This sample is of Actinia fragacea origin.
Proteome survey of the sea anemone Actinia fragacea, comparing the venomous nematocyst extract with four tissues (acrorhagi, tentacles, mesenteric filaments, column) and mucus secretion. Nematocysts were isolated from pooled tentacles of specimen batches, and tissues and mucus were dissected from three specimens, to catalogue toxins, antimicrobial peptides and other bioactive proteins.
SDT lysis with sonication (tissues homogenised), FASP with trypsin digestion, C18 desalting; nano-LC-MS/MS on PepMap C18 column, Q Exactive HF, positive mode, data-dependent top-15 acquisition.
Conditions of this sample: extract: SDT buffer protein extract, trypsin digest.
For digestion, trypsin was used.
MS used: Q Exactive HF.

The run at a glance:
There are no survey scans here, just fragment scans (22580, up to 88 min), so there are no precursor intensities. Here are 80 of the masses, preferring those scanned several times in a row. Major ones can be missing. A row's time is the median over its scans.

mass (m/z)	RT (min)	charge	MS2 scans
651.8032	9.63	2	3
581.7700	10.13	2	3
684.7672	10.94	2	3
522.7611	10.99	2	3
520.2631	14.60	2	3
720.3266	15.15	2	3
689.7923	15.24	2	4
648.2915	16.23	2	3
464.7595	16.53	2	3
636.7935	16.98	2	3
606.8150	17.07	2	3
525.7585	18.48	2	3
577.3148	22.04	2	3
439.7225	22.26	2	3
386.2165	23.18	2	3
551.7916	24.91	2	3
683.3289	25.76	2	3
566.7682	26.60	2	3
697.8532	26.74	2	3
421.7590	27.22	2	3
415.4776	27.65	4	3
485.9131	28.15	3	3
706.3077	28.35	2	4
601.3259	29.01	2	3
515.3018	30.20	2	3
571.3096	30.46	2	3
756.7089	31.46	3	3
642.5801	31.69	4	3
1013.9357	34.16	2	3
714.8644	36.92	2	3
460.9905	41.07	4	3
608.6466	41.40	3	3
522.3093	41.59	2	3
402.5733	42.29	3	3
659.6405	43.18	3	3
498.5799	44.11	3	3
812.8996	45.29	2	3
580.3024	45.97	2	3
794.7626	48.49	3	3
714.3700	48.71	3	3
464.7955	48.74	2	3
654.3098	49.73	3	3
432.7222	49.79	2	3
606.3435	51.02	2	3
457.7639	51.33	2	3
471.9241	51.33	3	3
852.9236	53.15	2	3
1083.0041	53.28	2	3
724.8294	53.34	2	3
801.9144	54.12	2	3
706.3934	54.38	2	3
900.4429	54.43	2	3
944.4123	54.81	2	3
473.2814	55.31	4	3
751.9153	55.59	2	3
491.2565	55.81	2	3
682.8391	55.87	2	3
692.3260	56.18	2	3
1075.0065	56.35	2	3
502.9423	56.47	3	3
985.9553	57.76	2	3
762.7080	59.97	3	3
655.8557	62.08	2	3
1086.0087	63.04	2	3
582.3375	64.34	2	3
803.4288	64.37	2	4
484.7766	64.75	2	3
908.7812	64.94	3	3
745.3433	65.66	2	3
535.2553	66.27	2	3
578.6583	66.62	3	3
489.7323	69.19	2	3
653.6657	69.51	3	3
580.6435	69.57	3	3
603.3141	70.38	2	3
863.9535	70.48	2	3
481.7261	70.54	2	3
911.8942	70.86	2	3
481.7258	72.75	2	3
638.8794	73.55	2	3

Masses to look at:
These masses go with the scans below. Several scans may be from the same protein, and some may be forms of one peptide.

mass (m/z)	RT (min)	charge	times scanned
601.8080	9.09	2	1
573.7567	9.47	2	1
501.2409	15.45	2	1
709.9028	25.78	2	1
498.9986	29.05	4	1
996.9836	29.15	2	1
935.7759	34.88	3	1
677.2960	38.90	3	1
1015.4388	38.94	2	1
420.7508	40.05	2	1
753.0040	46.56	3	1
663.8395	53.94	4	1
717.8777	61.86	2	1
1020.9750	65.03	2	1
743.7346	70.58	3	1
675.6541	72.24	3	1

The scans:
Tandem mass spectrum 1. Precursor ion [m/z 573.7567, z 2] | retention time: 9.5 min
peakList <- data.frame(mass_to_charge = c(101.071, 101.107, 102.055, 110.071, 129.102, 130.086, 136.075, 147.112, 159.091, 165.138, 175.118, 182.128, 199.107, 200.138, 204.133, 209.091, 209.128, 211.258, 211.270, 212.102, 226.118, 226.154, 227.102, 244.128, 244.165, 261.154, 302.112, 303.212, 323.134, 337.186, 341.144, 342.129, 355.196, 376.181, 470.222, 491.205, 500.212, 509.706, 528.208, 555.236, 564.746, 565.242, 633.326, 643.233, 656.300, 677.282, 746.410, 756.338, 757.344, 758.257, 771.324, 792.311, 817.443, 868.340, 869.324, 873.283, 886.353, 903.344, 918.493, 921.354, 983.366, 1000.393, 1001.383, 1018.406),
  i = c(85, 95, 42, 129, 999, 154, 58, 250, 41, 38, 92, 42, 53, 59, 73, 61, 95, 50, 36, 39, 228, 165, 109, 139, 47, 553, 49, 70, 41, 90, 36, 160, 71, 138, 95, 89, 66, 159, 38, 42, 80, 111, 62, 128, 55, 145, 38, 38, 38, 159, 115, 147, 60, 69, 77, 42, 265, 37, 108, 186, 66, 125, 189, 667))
Annotation: y1-H2O+ (129.102), y8+ (1018.406), y2+ (261.154), b7+ (886.353), y1+ (147.112), y8-NH3+ (1001.383), y7+ (921.354), b2+ (226.154), int PED (342.129), y8++ (509.706), int PEDWDD (758.257), y1-NH3+ (130.086), y6+ (792.311), y5+ (677.282), y2-NH3+ (244.128), y3+ (376.181), int PEDWD (643.233), b8+ (1000.393), b6+ (771.324), prec-NH3++ (565.242), b4-NH3++ (227.102), a1+ (101.107), b2-NH3+ (209.128), b4+ (470.222), b3-H2O+ (337.186), y4+ (491.205), prec-H2O++ (564.746), b7-NH3+ (869.324), b3+ (355.196), b7-H2O+ (868.340), b8-NH3+ (983.366), b5+ (656.300), int DW (302.112), immonium E (102.055), immonium W (159.091), int PEDW (528.208), y7-H2O+ (903.344)
Best candidate: KPEDWDDNK
Probability: 0.99
Source protein: Calreticulin (LOC116307343, A0A6P8J0L6, Actinia tenebrosa)

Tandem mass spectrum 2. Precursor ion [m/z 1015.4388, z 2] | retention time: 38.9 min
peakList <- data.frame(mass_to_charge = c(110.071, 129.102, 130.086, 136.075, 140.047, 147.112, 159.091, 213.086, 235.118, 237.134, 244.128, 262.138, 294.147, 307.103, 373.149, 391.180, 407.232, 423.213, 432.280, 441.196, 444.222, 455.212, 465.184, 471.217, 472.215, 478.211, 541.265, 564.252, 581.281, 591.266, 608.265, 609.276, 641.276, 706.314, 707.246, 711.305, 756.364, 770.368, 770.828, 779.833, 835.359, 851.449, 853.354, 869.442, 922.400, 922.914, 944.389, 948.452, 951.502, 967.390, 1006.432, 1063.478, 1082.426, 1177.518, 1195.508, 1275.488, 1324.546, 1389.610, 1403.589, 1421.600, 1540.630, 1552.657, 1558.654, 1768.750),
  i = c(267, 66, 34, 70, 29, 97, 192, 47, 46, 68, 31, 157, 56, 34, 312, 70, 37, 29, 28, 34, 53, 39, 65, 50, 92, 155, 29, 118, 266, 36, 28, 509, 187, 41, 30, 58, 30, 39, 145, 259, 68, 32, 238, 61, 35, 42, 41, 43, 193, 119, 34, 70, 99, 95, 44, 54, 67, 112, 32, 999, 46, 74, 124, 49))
Annotation: y12+ (1421.600), b5+ (609.276), b3+ (373.149), immonium H (110.071), a5+ (581.281), y13++ (779.833), y7+ (853.354), immonium W (159.091), y5+ (641.276), y2+ (262.138), y4+ (478.211), y13-H2O++ (770.828), y13+ (1558.654), y8+ (967.390), b12+ (1389.610), y9+ (1082.426), y1+ (147.112), b10+ (1177.518), b4+ (472.215), b13+ (1552.657), y3+ (391.180), immonium Y (136.075), b9+ (1063.478), int VH (237.134), b7+ (835.359), y11+ (1324.546), y1-H2O+ (129.102), y12++ (711.305), a4+ (444.222), b15+ (1768.750), int PD (213.086), y13-H2O+ (1540.630), int HP (235.118), y10+ (1195.508), b8+ (948.452), int PEID (455.212), b5-H2O+ (591.266), y15++ (922.400), prec-H2O++ (1006.432), y1-NH3+ (130.086), y12-H2O+ (1403.589), y2-H2O+ (244.128), int PDYSED (707.246), int WVH (423.213)
Best candidate: GEWVHPEIDNPDYSEDK
Probability: 0.99
Source protein: Calreticulin (LOC116307343, A0A6P8J0L6, Actinia tenebrosa)

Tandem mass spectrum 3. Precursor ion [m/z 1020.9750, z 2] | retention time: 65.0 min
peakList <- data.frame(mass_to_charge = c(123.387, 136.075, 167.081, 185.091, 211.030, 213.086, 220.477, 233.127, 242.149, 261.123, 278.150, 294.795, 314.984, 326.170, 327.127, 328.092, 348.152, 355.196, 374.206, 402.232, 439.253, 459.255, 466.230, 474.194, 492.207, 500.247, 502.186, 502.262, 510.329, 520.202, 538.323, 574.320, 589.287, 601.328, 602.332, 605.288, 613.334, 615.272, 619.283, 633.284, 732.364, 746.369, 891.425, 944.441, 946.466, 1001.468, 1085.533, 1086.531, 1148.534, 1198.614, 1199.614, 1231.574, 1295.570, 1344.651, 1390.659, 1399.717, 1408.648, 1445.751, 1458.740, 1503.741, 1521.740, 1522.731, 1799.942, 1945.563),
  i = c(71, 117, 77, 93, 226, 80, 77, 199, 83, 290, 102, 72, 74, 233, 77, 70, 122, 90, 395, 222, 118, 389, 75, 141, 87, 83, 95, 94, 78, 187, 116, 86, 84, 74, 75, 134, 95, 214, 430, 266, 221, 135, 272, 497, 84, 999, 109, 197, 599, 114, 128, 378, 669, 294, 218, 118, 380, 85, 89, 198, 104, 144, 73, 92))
Annotation: y10+ (1001.468), y12+ (1295.570), y11+ (1148.534), y9+ (944.441), y6+ (619.283), int PYL (374.206), y5+ (459.255), y13+ (1408.648), y12-CH4SO+ (1231.574), y13-CH4SO+ (1344.651), int PY (261.123), y16++ (891.425), b6+ (633.284), int PDI (326.170), y4+ (402.232), y7+ (732.364), y13-H2O+ (1390.659), b6-H2O+ (615.272), int PY-CO (233.127), y14-H2O+ (1503.741), b5+ (520.202), y14+ isotope (1522.731), b7+ (746.369), a6+ (605.288), int SPY (348.152), immonium Y (136.075), y14+ (1521.740), b5-H2O+ (502.186), int SP (185.091), a5+ (492.207), int PD (213.086), int SP-H2O (167.081)
Best candidate: GDSPYLIM(+15.99)FGPDIC(+57.02)GPGTK
Probability: 0.99
Source protein: Calreticulin (LOC116307343, A0A6P8J0L6, Actinia tenebrosa)

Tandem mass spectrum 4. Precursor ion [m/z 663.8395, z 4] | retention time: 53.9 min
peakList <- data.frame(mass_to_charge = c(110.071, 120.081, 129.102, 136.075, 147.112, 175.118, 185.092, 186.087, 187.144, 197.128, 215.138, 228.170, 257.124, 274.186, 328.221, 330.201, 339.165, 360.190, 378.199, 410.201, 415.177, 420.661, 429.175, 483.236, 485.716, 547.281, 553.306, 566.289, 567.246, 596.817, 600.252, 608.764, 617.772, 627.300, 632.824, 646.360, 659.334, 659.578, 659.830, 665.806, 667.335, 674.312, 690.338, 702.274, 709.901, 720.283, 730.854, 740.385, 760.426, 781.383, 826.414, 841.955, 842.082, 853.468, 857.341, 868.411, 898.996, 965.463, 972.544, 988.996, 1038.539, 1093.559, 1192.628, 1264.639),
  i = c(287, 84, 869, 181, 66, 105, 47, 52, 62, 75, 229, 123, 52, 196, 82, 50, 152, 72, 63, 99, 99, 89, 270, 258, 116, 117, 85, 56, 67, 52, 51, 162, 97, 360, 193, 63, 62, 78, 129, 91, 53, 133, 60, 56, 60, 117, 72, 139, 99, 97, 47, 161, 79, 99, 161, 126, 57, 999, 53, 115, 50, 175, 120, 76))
Annotation: y8+ (965.463), immonium H (110.071), b7++ (429.175), y8++ (483.236), int TL (215.138), y2+ (274.186), immonium Y (136.075), y9+ (1093.559), b10-H2O++ (608.764), b7+ (857.341), y14++ (841.955), b11++ (674.312), prec-NH3++++ isotope (659.830), y7+ (868.411), int VK (228.170), y10+ (1192.628), y9++ (547.281), b6+ (720.283), b8++ (485.716), y1+ (175.118), y13++ (760.426), y6+ (781.383), b10++ (617.772), b11-NH3++ (665.806), b7-NH3++ (420.661), int TLI (328.221), y21+++ (842.082), prec-NH3++++ (659.578), int TL-H2O (197.128), int LYT-H2O (360.190), b12++ (730.854), b9++ (567.246), int LYT (378.199), prec-H2O++++ (659.334), int TL-CO (187.144), y12++ (709.901), b6-H2O+ (702.274), y4+ (566.289), y5+ (667.335), y10++ (596.817), int PS (185.092)
Best candidate: KDDEMTHLYTLIVKPSNTYEVR
Probability: 0.99
Source protein: Calreticulin (LOC116307343, A0A6P8J0L6, Actinia tenebrosa)

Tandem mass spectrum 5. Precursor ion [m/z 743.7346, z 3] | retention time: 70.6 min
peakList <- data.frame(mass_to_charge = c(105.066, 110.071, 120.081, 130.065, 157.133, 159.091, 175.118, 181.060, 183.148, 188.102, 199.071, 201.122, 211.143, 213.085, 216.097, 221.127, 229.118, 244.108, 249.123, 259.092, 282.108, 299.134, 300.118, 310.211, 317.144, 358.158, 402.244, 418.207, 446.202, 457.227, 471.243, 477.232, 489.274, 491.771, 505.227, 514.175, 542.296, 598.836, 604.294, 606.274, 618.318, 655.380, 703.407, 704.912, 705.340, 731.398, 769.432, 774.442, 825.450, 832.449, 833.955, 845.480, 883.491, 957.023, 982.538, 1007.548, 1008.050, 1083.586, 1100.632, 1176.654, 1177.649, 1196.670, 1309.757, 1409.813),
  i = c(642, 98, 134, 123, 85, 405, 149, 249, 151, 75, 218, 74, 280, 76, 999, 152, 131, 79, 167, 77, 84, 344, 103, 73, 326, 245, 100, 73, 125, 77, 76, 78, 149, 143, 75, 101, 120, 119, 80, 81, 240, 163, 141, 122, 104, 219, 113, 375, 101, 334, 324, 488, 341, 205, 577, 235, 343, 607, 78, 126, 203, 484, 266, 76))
Annotation: b2+ (216.097), y10+ (1083.586), y9+ (982.538), y8+ (845.480), y11+ (1196.670), y7+ (774.442), b3-H2O+ (299.134), y18++ isotope (1008.050), y16++ (883.491), b3+ (317.144), y15++ (833.955), y12+ (1309.757), int VEE (358.158), y18++ (1007.548), b2-NH3+ (199.071), y17++ (957.023), int TF (249.123), y12++ (655.380), int TF-CO (221.127), y1+ (175.118), y9++ (491.771), y6+ (703.407), immonium F (120.081), int VE (229.118), b4-H2O+ (446.202), y13++ (704.912), y10++ (542.296), y11++ (598.836), y14++ (769.432), b3-NH3+ (300.118), y15-NH3++ (825.450), y3+ (402.244), immonium H (110.071), int TFVE (477.232), int EE (259.092), int VEEV (457.227), int EEVI (471.243), a2+ (188.102), int FVEE (505.227), int VE-CO (201.122)
Best candidate: SQTFVEEVILTHAASTIINR
Probability: 0.99
Source protein: F-actin-uncapping protein LRRC16A-like isoform X1 (LOC116297813, A0A6P8I388, Actinia tenebrosa)

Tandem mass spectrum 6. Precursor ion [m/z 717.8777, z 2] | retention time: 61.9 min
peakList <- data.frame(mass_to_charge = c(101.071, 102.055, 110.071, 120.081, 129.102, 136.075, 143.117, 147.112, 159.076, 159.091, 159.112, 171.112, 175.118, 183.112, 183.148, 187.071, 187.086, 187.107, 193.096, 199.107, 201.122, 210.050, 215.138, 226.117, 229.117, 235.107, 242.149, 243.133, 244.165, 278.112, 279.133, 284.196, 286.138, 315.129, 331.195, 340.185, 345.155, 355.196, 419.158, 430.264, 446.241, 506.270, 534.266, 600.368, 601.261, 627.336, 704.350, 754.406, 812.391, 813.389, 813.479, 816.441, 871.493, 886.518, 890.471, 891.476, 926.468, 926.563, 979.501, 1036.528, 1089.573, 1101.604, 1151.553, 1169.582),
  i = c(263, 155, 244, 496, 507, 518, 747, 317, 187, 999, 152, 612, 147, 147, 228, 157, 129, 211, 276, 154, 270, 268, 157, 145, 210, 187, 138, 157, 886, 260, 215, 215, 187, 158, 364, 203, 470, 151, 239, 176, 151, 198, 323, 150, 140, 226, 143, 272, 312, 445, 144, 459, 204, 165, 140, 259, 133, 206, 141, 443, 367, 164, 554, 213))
Annotation: y2+ (244.165), a2+ (143.117), b2+ (171.112), y11+ (1151.553), immonium Y (136.075), y1-H2O+ (129.102), y8+ (816.441), y10+ (1036.528), y1+ (147.112), b3+ (284.196), int LDG (286.138), y4+ (430.264), y6+ (600.368), y9+ (979.501)
Best candidate: GLLDGYTDGLSVPK
Probability: 0.98
Source protein: Sacsin-like (LOC116289348, A0A6P8H6S7, Actinia tenebrosa)

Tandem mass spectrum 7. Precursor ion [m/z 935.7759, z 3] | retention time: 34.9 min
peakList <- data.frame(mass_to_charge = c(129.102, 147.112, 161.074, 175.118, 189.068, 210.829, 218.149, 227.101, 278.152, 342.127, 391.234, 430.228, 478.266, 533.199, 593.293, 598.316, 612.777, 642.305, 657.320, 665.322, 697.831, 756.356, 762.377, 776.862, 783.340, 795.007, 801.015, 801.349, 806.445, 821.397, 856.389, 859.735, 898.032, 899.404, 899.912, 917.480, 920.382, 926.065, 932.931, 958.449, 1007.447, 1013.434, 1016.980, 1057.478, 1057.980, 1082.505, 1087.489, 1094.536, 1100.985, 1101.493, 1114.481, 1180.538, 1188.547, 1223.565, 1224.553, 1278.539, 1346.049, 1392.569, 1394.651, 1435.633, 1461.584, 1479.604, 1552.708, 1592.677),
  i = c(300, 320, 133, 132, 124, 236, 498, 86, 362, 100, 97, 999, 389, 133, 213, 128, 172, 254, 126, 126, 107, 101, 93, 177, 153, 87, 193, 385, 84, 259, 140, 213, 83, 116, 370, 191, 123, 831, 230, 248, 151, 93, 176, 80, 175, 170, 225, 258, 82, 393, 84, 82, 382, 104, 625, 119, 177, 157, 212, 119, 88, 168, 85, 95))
Annotation: y4+ (430.228), y2+ (218.149), b20++ (1188.547), y1+ (147.112), y1-H2O+ (129.102), y21+++ (821.397), y10+ (1094.536), y6+ (642.305), y16++ (932.931), y22+++ (859.735), b18++ (1082.505), b13-H2O++ (783.340), b14++ (856.389), int PEDKK (598.316), int PQNIPD (665.322), int DPE (342.127), y13++ (762.377)
Best candidate: IDDPEDKKPEDWDKPQNIPDPDAK
Probability: 0.90
Source protein: Calreticulin (LOC116307343, A0A6P8J0L6, Actinia tenebrosa)

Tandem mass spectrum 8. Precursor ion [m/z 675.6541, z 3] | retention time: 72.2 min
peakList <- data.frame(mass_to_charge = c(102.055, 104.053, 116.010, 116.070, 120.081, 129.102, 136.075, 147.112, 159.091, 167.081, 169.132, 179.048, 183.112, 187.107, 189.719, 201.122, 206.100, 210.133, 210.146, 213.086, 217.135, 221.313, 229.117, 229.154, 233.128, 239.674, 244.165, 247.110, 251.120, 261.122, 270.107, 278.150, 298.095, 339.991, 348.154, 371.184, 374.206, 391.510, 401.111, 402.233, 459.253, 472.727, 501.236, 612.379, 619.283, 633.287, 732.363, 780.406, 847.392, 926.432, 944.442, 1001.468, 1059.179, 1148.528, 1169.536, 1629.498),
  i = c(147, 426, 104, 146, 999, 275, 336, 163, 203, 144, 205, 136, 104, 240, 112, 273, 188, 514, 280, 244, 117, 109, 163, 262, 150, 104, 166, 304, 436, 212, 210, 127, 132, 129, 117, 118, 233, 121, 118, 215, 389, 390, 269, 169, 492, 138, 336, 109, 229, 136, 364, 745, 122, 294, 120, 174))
Relative to scan 3, this peptide measures about 15.99 Da lighter. Recurring here: scan 3's b6+, y4+, y5+, y6+, y7+, y9+, y10+ and y11+.
Annotation: immonium F (120.081), y10+ (1001.468), y6+ (619.283), immonium M (104.053), y9++ (472.727), y5+ (459.253), y9+ (944.442), y7+ (732.363), immonium Y (136.075), y11+ (1148.528), y1-H2O+ (129.102), int DI-CO (201.122), y10++ (501.236), int PD (213.086), int PYL (374.206), y8+ (847.392), y4+ (402.233), int PY (261.122), int GPD (270.107), y1+ (147.112), int DI (229.117), int PY-CO (233.128), y2-NH3++ (116.070), b6+ (633.287), y9-H2O+ (926.432), int SPY (348.154)
Best candidate: GDSPYLIMFGPDIC(+57.02)GPGTK
Probability: 0.99
Source protein: Calreticulin (LOC116307343, A0A6P8J0L6, Actinia tenebrosa)

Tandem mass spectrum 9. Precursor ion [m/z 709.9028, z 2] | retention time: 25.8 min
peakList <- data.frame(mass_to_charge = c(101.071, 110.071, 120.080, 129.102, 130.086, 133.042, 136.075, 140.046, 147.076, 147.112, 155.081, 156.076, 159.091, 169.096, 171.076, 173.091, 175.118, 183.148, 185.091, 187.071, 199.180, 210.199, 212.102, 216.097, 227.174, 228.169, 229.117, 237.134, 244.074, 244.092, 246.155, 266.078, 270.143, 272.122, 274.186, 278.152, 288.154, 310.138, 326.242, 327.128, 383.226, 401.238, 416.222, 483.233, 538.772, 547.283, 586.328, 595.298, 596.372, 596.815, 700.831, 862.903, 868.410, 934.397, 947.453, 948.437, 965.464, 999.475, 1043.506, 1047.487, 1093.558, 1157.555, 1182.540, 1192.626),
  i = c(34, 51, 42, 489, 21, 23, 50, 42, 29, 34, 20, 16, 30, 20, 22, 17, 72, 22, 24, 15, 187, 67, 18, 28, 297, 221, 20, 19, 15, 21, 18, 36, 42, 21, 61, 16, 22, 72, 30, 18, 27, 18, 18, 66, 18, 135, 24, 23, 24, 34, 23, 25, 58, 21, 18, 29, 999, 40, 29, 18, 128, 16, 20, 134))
Relative to scan 4, this peptide measures about 1233.54 Da lighter. Shared peaks include scan 4's y2+, y7+, y8+, y8++, y9+, y9++, y10+ and y10++.
Annotation: y8+ (965.464), b2+ (227.174), int VK (228.169), a2+ (199.180), y9++ (547.283), y10+ (1192.626), y9+ (1093.558), y1+ (175.118), y8++ (483.233), y2+ (274.186), y7+ (868.410), immonium Y (136.075), y10++ (596.815), b3+ (326.242), y8-NH3+ (948.437), int NT (216.097), int PS (185.091), int EV (229.117), y8-H2O+ (947.453), y9-NH3++ (538.772)
Best candidate: LIVKPSNTYEVR
Probability: 0.99
Source protein: Calreticulin (LOC116307343, A0A6P8J0L6, Actinia tenebrosa)

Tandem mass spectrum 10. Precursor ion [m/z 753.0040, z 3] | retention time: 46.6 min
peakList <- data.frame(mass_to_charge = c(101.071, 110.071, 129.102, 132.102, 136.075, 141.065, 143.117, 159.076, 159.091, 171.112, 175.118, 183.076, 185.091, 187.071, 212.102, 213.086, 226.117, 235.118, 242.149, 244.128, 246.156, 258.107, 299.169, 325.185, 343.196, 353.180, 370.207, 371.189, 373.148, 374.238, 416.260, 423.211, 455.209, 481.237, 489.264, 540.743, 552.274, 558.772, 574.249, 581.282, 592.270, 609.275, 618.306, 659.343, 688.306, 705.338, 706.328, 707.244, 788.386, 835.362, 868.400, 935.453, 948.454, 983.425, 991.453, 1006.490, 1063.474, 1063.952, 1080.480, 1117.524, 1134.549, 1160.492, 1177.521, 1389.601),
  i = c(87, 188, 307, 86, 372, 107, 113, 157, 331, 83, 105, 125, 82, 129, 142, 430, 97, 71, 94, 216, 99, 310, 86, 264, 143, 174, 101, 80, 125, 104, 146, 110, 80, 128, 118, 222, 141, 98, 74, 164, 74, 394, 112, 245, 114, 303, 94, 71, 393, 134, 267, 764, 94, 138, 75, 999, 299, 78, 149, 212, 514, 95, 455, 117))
Compared with scan 2, this peptide measures about 227.13 Da heavier. Recurring here: that scan's b3+, b5+, b7+, b8+, b9+, b10+ and b12+. Moved by the same mass: scan 2's y1+ to 374.238 (y3+ here), y2+ to 489.264 (y4+ here), y3+ to 618.306 (y5+ here), y4+ to 705.338 (y6+ here), y5+ to 868.400 (y7+ here).
Annotation: b10+ (1177.521), b5+ (609.275), immonium Y (136.075), immonium W (159.091), y6+ (705.338), b9+ (1063.474), y7+ (868.400), y9++ (540.743), immonium H (110.071), a5+ (581.282), a2+ (159.076), y9+ (1080.480), y8+ (983.425), b7+ (835.362), b2+ (187.071), b3+ (373.148), y4+ (489.264), b12+ (1389.601), y5+ (618.306), int WVH (423.211), y3+ (374.238), b10-NH3+ (1160.492), b8+ (948.454), b6+ (706.328), y1+ (132.102), int PEID (455.209), int PDYSED (707.244)
Best candidate: GEWVHPEIDNPDYSEDKNL
Probability: 0.99
Source protein: Calreticulin (LOC116307343, A0A6P8J0L6, Actinia tenebrosa)

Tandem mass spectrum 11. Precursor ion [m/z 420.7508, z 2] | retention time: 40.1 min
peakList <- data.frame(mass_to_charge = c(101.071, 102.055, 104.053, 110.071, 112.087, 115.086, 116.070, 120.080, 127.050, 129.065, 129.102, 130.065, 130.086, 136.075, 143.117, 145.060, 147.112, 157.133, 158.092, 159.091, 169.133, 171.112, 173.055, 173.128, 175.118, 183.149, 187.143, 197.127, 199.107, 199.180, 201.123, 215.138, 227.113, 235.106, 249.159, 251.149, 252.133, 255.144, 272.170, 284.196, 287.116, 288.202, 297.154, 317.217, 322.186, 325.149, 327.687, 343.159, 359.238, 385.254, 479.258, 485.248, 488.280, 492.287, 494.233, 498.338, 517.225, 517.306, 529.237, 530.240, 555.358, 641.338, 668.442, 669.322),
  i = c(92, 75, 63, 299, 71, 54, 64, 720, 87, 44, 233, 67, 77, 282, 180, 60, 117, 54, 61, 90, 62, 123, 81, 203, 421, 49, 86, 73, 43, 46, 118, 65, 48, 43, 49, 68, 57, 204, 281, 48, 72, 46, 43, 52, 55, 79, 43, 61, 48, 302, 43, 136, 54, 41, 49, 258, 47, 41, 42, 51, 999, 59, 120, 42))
Annotation: y5+ (555.358), y1+ (175.118), y3+ (385.254), y2+ (272.170), y4+ (498.338), y2-NH3+ (255.144), y6+ (668.442), b2+ (173.055), b4-H2O+ (325.149), immonium R-NH3 (112.087), y1-NH3+ (158.092), b4+ (343.159), a2+ (145.060), int LGL (284.196)
Best candidate: GDLGLLPR
Probability: 0.99
Source protein: Sacsin-like (LOC116289348, A0A6P8H6S7, Actinia tenebrosa)

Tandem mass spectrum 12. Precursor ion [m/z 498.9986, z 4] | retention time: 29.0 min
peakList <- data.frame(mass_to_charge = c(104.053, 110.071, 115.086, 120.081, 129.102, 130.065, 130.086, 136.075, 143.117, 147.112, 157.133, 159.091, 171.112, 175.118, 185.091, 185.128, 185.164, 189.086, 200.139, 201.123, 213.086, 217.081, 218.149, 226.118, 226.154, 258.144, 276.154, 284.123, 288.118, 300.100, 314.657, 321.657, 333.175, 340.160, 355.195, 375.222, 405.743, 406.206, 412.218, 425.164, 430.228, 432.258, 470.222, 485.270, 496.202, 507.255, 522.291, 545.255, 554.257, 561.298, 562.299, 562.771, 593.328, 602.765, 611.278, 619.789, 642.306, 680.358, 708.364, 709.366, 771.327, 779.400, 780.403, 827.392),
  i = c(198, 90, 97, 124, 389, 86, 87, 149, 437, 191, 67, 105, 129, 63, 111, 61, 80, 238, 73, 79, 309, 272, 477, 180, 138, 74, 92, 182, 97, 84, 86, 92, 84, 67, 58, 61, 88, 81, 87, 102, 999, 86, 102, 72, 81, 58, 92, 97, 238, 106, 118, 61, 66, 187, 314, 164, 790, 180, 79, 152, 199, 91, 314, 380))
Relative to scan 7, this peptide measures about 812.34 Da lighter. Shared peaks include that scan's y1+, y2+, y4+ and y6+.
Annotation: y4+ (430.228), y6+ (642.306), y2+ (218.149), y1-H2O+ (129.102), b10-NH3++ (611.278), int PD (213.086), b9-NH3++ (554.257), b6+ (771.327), y1+ (147.112), int PDA (284.123), int PQ (226.118), b10++ (619.789), b2+ (226.154), int PD-CO (185.091), immonium W (159.091), int PDPD (425.164), b4+ (470.222), y5+ (545.255), y6++ (321.657), y4-H2O+ (412.218), y1-NH3+ (130.086), y3+ (333.175), int PDPDA (496.202), y2-NH3+ (201.123), y2-H2O+ (200.139), int PQN (340.160), b9++ (562.771), b3+ (355.195)
Best candidate: KPEDWDKPQNIPDPDAK
Probability: 0.99
Source protein: Calreticulin (LOC116307343, A0A6P8J0L6, Actinia tenebrosa)
Another precursor seems to contribute: SEAFESLGR (2+, m/z 498.24): y1+ (175.118), b2+ (217.081), b3+ (288.118), y5+ (561.298), y6+ (708.364), y7+ (779.400)

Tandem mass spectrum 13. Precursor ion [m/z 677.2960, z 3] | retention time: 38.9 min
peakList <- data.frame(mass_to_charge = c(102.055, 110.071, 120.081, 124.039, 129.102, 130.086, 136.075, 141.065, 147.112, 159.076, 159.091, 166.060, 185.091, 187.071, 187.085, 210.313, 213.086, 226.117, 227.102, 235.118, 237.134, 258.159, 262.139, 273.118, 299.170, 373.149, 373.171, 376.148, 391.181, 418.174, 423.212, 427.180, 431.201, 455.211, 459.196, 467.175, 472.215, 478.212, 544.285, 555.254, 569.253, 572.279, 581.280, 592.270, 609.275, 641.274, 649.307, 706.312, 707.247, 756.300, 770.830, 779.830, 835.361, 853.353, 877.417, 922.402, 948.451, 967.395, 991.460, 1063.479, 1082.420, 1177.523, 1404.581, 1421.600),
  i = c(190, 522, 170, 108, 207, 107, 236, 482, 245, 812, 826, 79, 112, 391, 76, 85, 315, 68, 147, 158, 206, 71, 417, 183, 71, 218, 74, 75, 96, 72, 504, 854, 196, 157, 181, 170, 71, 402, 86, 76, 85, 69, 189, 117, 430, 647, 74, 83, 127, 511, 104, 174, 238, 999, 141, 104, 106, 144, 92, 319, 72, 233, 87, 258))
The same neutral mass as scan 2, at another charge and at about the same time. Shared peaks include scan 2's y4+, y5+, y7+, y8+, y9+, y12+, y13++ and y15++.
Annotation: y7+ (853.353), y7++ (427.180), immonium W (159.091), a2+ (159.076), y5+ (641.274), immonium H (110.071), y6+ (756.300), int WVH (423.212), b5+ (609.275), y2+ (262.139), y4+ (478.212), b2+ (187.071), b9+ (1063.479), int PD (213.086), y12+ (1421.600), y1+ (147.112), b7+ (835.361), immonium Y (136.075), b10+ (1177.523), b3+ (373.149), y1-H2O+ (129.102), int VH (237.134), immonium E (102.055), a5+ (581.280), y13++ (779.830), int HP (235.118), int PEID (455.211), int PE (227.102), y8+ (967.395), int PDYSED (707.247), int PD-CO (185.091), y1-NH3+ (130.086), b8+ (948.451), y15++ (922.402), y13-H2O++ (770.830), y3+ (391.181), y12-NH3+ (1404.581), int PEIDN (569.253), int PDY (376.148), y3-H2O+ (373.171), y9+ (1082.420), y7-H2O++ (418.174), b4+ (472.215)
Best candidate: GEWVHPEIDNPDYSEDK
Probability: 0.99
Source protein: Calreticulin (LOC116307343, A0A6P8J0L6, Actinia tenebrosa)

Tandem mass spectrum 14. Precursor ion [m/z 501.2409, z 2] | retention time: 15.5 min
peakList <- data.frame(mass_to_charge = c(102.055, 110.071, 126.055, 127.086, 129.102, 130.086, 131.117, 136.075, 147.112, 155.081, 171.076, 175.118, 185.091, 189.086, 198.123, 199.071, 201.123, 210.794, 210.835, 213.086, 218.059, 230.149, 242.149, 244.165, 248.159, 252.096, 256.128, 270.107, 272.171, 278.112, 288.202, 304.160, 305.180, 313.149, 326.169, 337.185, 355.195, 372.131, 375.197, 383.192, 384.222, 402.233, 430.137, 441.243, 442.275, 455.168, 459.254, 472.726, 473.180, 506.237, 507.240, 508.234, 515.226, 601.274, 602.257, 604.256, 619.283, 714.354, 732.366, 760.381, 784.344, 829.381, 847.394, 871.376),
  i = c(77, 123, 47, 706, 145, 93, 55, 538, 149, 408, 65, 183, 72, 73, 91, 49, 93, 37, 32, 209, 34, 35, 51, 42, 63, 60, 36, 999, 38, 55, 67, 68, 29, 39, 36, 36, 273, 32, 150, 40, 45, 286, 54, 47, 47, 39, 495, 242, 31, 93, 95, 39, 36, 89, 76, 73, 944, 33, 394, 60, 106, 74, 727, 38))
Relative to scan 8, this peptide measures about 1023.47 Da lighter. Shared peaks include that scan's y1+, y4+, y5+, y6+, y7+, y8+ and y9++.
Annotation: b3+ (270.107), y6+ (619.283), y8+ (847.394), a2+ (127.086), y5+ (459.254), b2+ (155.081), y7+ (732.366), y4+ (402.233), a4+ (355.195), y9++ (472.726), int PD (213.086), y1+ (147.112), y1-H2O+ (129.102), y1-NH3+ (130.086), y6-H2O+ (601.274), y6-NH3+ (602.257), y8-H2O+ (829.381), int PD-CO (185.091), y2+ (248.159), b3-H2O+ (252.096), y5-H2O+ (441.243), y4-H2O+ (384.222), b4+ (383.192), int GPGT (313.149), int PDI (326.169), int PGT (256.128), y2-H2O+ (230.149), int C(+57.02)G (218.059), y7-H2O+ (714.354), int C(+57.02)GPG (372.131), y3+ (305.180)
Best candidate: GPDIC(+57.02)GPGTK
Probability: 0.99
Source protein: Calreticulin (LOC116307343, A0A6P8J0L6, Actinia tenebrosa)

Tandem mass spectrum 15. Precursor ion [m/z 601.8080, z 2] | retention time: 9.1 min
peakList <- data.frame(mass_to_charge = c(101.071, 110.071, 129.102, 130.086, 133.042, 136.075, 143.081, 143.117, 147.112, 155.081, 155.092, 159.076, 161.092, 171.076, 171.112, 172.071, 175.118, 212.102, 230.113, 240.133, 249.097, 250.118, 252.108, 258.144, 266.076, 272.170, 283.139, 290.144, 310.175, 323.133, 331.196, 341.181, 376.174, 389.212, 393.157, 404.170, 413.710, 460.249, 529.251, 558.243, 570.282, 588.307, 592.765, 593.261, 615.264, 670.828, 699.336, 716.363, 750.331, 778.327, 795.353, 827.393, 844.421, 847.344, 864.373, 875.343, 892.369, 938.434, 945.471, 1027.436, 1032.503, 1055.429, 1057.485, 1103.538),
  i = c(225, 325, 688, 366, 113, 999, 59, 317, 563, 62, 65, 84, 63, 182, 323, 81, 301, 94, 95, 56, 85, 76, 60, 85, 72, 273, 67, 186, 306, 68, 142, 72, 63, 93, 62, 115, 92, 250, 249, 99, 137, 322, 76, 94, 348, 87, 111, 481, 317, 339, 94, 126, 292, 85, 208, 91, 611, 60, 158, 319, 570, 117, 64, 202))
Annotation: y9+ (1032.503), y6+ (716.363), b2+ (171.112), y5+ (588.307), a2+ (143.117), y1+ (175.118), y7+ (844.421), y4+ (460.249), immonium Q (101.071), y10+ (1103.538), y2+ (290.144), y8+ (945.471), y7-NH3+ (827.393), y6-NH3+ (699.336), y3+ (389.212), y7-H2O++ (413.710), b3+ (258.144), b4-H2O+ (341.181), b3-H2O+ (240.133)
Best candidate: VASTQQQAVDR
Probability: 0.99
Source protein: F-actin-uncapping protein LRRC16A-like isoform X1 (LOC116297813, A0A6P8I388, Actinia tenebrosa)

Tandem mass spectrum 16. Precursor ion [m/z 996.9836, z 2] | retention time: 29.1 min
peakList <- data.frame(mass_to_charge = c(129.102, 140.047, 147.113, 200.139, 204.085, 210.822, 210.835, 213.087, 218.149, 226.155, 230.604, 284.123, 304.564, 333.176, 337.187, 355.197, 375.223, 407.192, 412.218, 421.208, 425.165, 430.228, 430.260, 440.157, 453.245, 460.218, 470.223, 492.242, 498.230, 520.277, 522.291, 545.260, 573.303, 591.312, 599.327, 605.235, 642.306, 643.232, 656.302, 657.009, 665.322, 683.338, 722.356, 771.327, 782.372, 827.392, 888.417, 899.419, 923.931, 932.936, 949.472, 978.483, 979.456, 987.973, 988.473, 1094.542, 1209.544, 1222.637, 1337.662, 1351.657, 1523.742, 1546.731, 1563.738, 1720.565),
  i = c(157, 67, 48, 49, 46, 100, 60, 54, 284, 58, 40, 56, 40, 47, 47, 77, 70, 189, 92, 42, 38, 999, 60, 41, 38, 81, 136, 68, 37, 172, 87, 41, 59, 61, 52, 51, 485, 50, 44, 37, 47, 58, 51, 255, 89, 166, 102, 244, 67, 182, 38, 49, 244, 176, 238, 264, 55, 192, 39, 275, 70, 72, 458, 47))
Same neutral mass as scan 12, at another charge and at about the same time. Shared peaks include that scan's b4+, b6+, y1+, y2+, y3+, y4+, y5+ and y6+.
Annotation: y4+ (430.228), y6+ (642.306), b13+ (1563.738), y2+ (218.149), b11+ (1351.657), y10+ (1094.542), b6+ (771.327), b7+ (899.419), b8-NH3+ (979.456), prec-NH3++ (988.473), y11+ (1222.637), y16++ (932.936), prec-H2O++ (987.973), y1-H2O+ (129.102), b4+ (470.223), b15++ (888.417), y4-H2O+ (412.218), b13++ (782.372), b3+ (355.197), y13+ (1523.742), b16++ (923.931), b2+ (226.155), int PDA (284.123), int PD (213.087), int PEDWD (643.232), y2-H2O+ (200.139), y1+ (147.113), int PQNIPD (665.322), y3+ (333.176), b3-H2O+ (337.187), b5+ (656.302), y5+ (545.260), y12+ (1337.662), int PDPD (425.165), int PQNI (453.245)
Best candidate: KPEDWDKPQNIPDPDAK
Probability: 0.99
Source protein: Calreticulin (LOC116307343, A0A6P8J0L6, Actinia tenebrosa)

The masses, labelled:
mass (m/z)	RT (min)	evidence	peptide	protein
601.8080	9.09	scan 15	VASTQQQAVDR	F-actin-uncapping protein LRRC16A-like isoform X1 (A0A6P8I388)
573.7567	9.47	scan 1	KPEDWDDNK	Calreticulin (A0A6P8J0L6)
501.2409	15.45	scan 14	GPDIC(+57.02)GPGTK	Calreticulin (A0A6P8J0L6)
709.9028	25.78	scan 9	LIVKPSNTYEVR	Calreticulin (A0A6P8J0L6)
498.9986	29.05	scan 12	KPEDWDKPQNIPDPDAK	Calreticulin (A0A6P8J0L6)
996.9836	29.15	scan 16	KPEDWDKPQNIPDPDAK	Calreticulin (A0A6P8J0L6)
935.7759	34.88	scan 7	IDDPEDKKPEDWDKPQNIPDPDAK	Calreticulin (A0A6P8J0L6)
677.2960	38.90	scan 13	GEWVHPEIDNPDYSEDK	Calreticulin (A0A6P8J0L6)
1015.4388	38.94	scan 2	GEWVHPEIDNPDYSEDK	Calreticulin (A0A6P8J0L6)
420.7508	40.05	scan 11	GDLGLLPR	Sacsin-like (A0A6P8H6S7)
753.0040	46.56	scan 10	GEWVHPEIDNPDYSEDKNL	Calreticulin (A0A6P8J0L6)
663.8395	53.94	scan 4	KDDEMTHLYTLIVKPSNTYEVR	Calreticulin (A0A6P8J0L6)
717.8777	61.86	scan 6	GLLDGYTDGLSVPK	Sacsin-like (A0A6P8H6S7)
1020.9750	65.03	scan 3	GDSPYLIM(+15.99)FGPDIC(+57.02)GPGTK	Calreticulin (A0A6P8J0L6)
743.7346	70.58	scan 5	SQTFVEEVILTHAASTIINR	F-actin-uncapping protein LRRC16A-like isoform X1 (A0A6P8I388)
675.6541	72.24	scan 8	GDSPYLIMFGPDIC(+57.02)GPGTK	Calreticulin (A0A6P8J0L6)

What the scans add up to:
- Scans 1, 2, 3, 4, 7, 8, 9, 10, 12, 13, 14 and 16: 9 peptides of Calreticulin (LOC116307343, A0A6P8J0L6, Actinia tenebrosa). These scans cover residues 123-141, 163-184, 214-222, 224-247 and 286-304 of its 439 residues.
- Scans 5 and 15: 2 peptides of F-actin-uncapping protein LRRC16A-like isoform X1 (LOC116297813, A0A6P8I388, Actinia tenebrosa). These scans cover residues 699-709 and 820-839 of its 1673 residues.
- Scans 6 and 11: 2 peptides of Sacsin-like (LOC116289348, A0A6P8H6S7, Actinia tenebrosa). These scans cover residues 1470-1483 and 2829-2836 of its 4562 residues.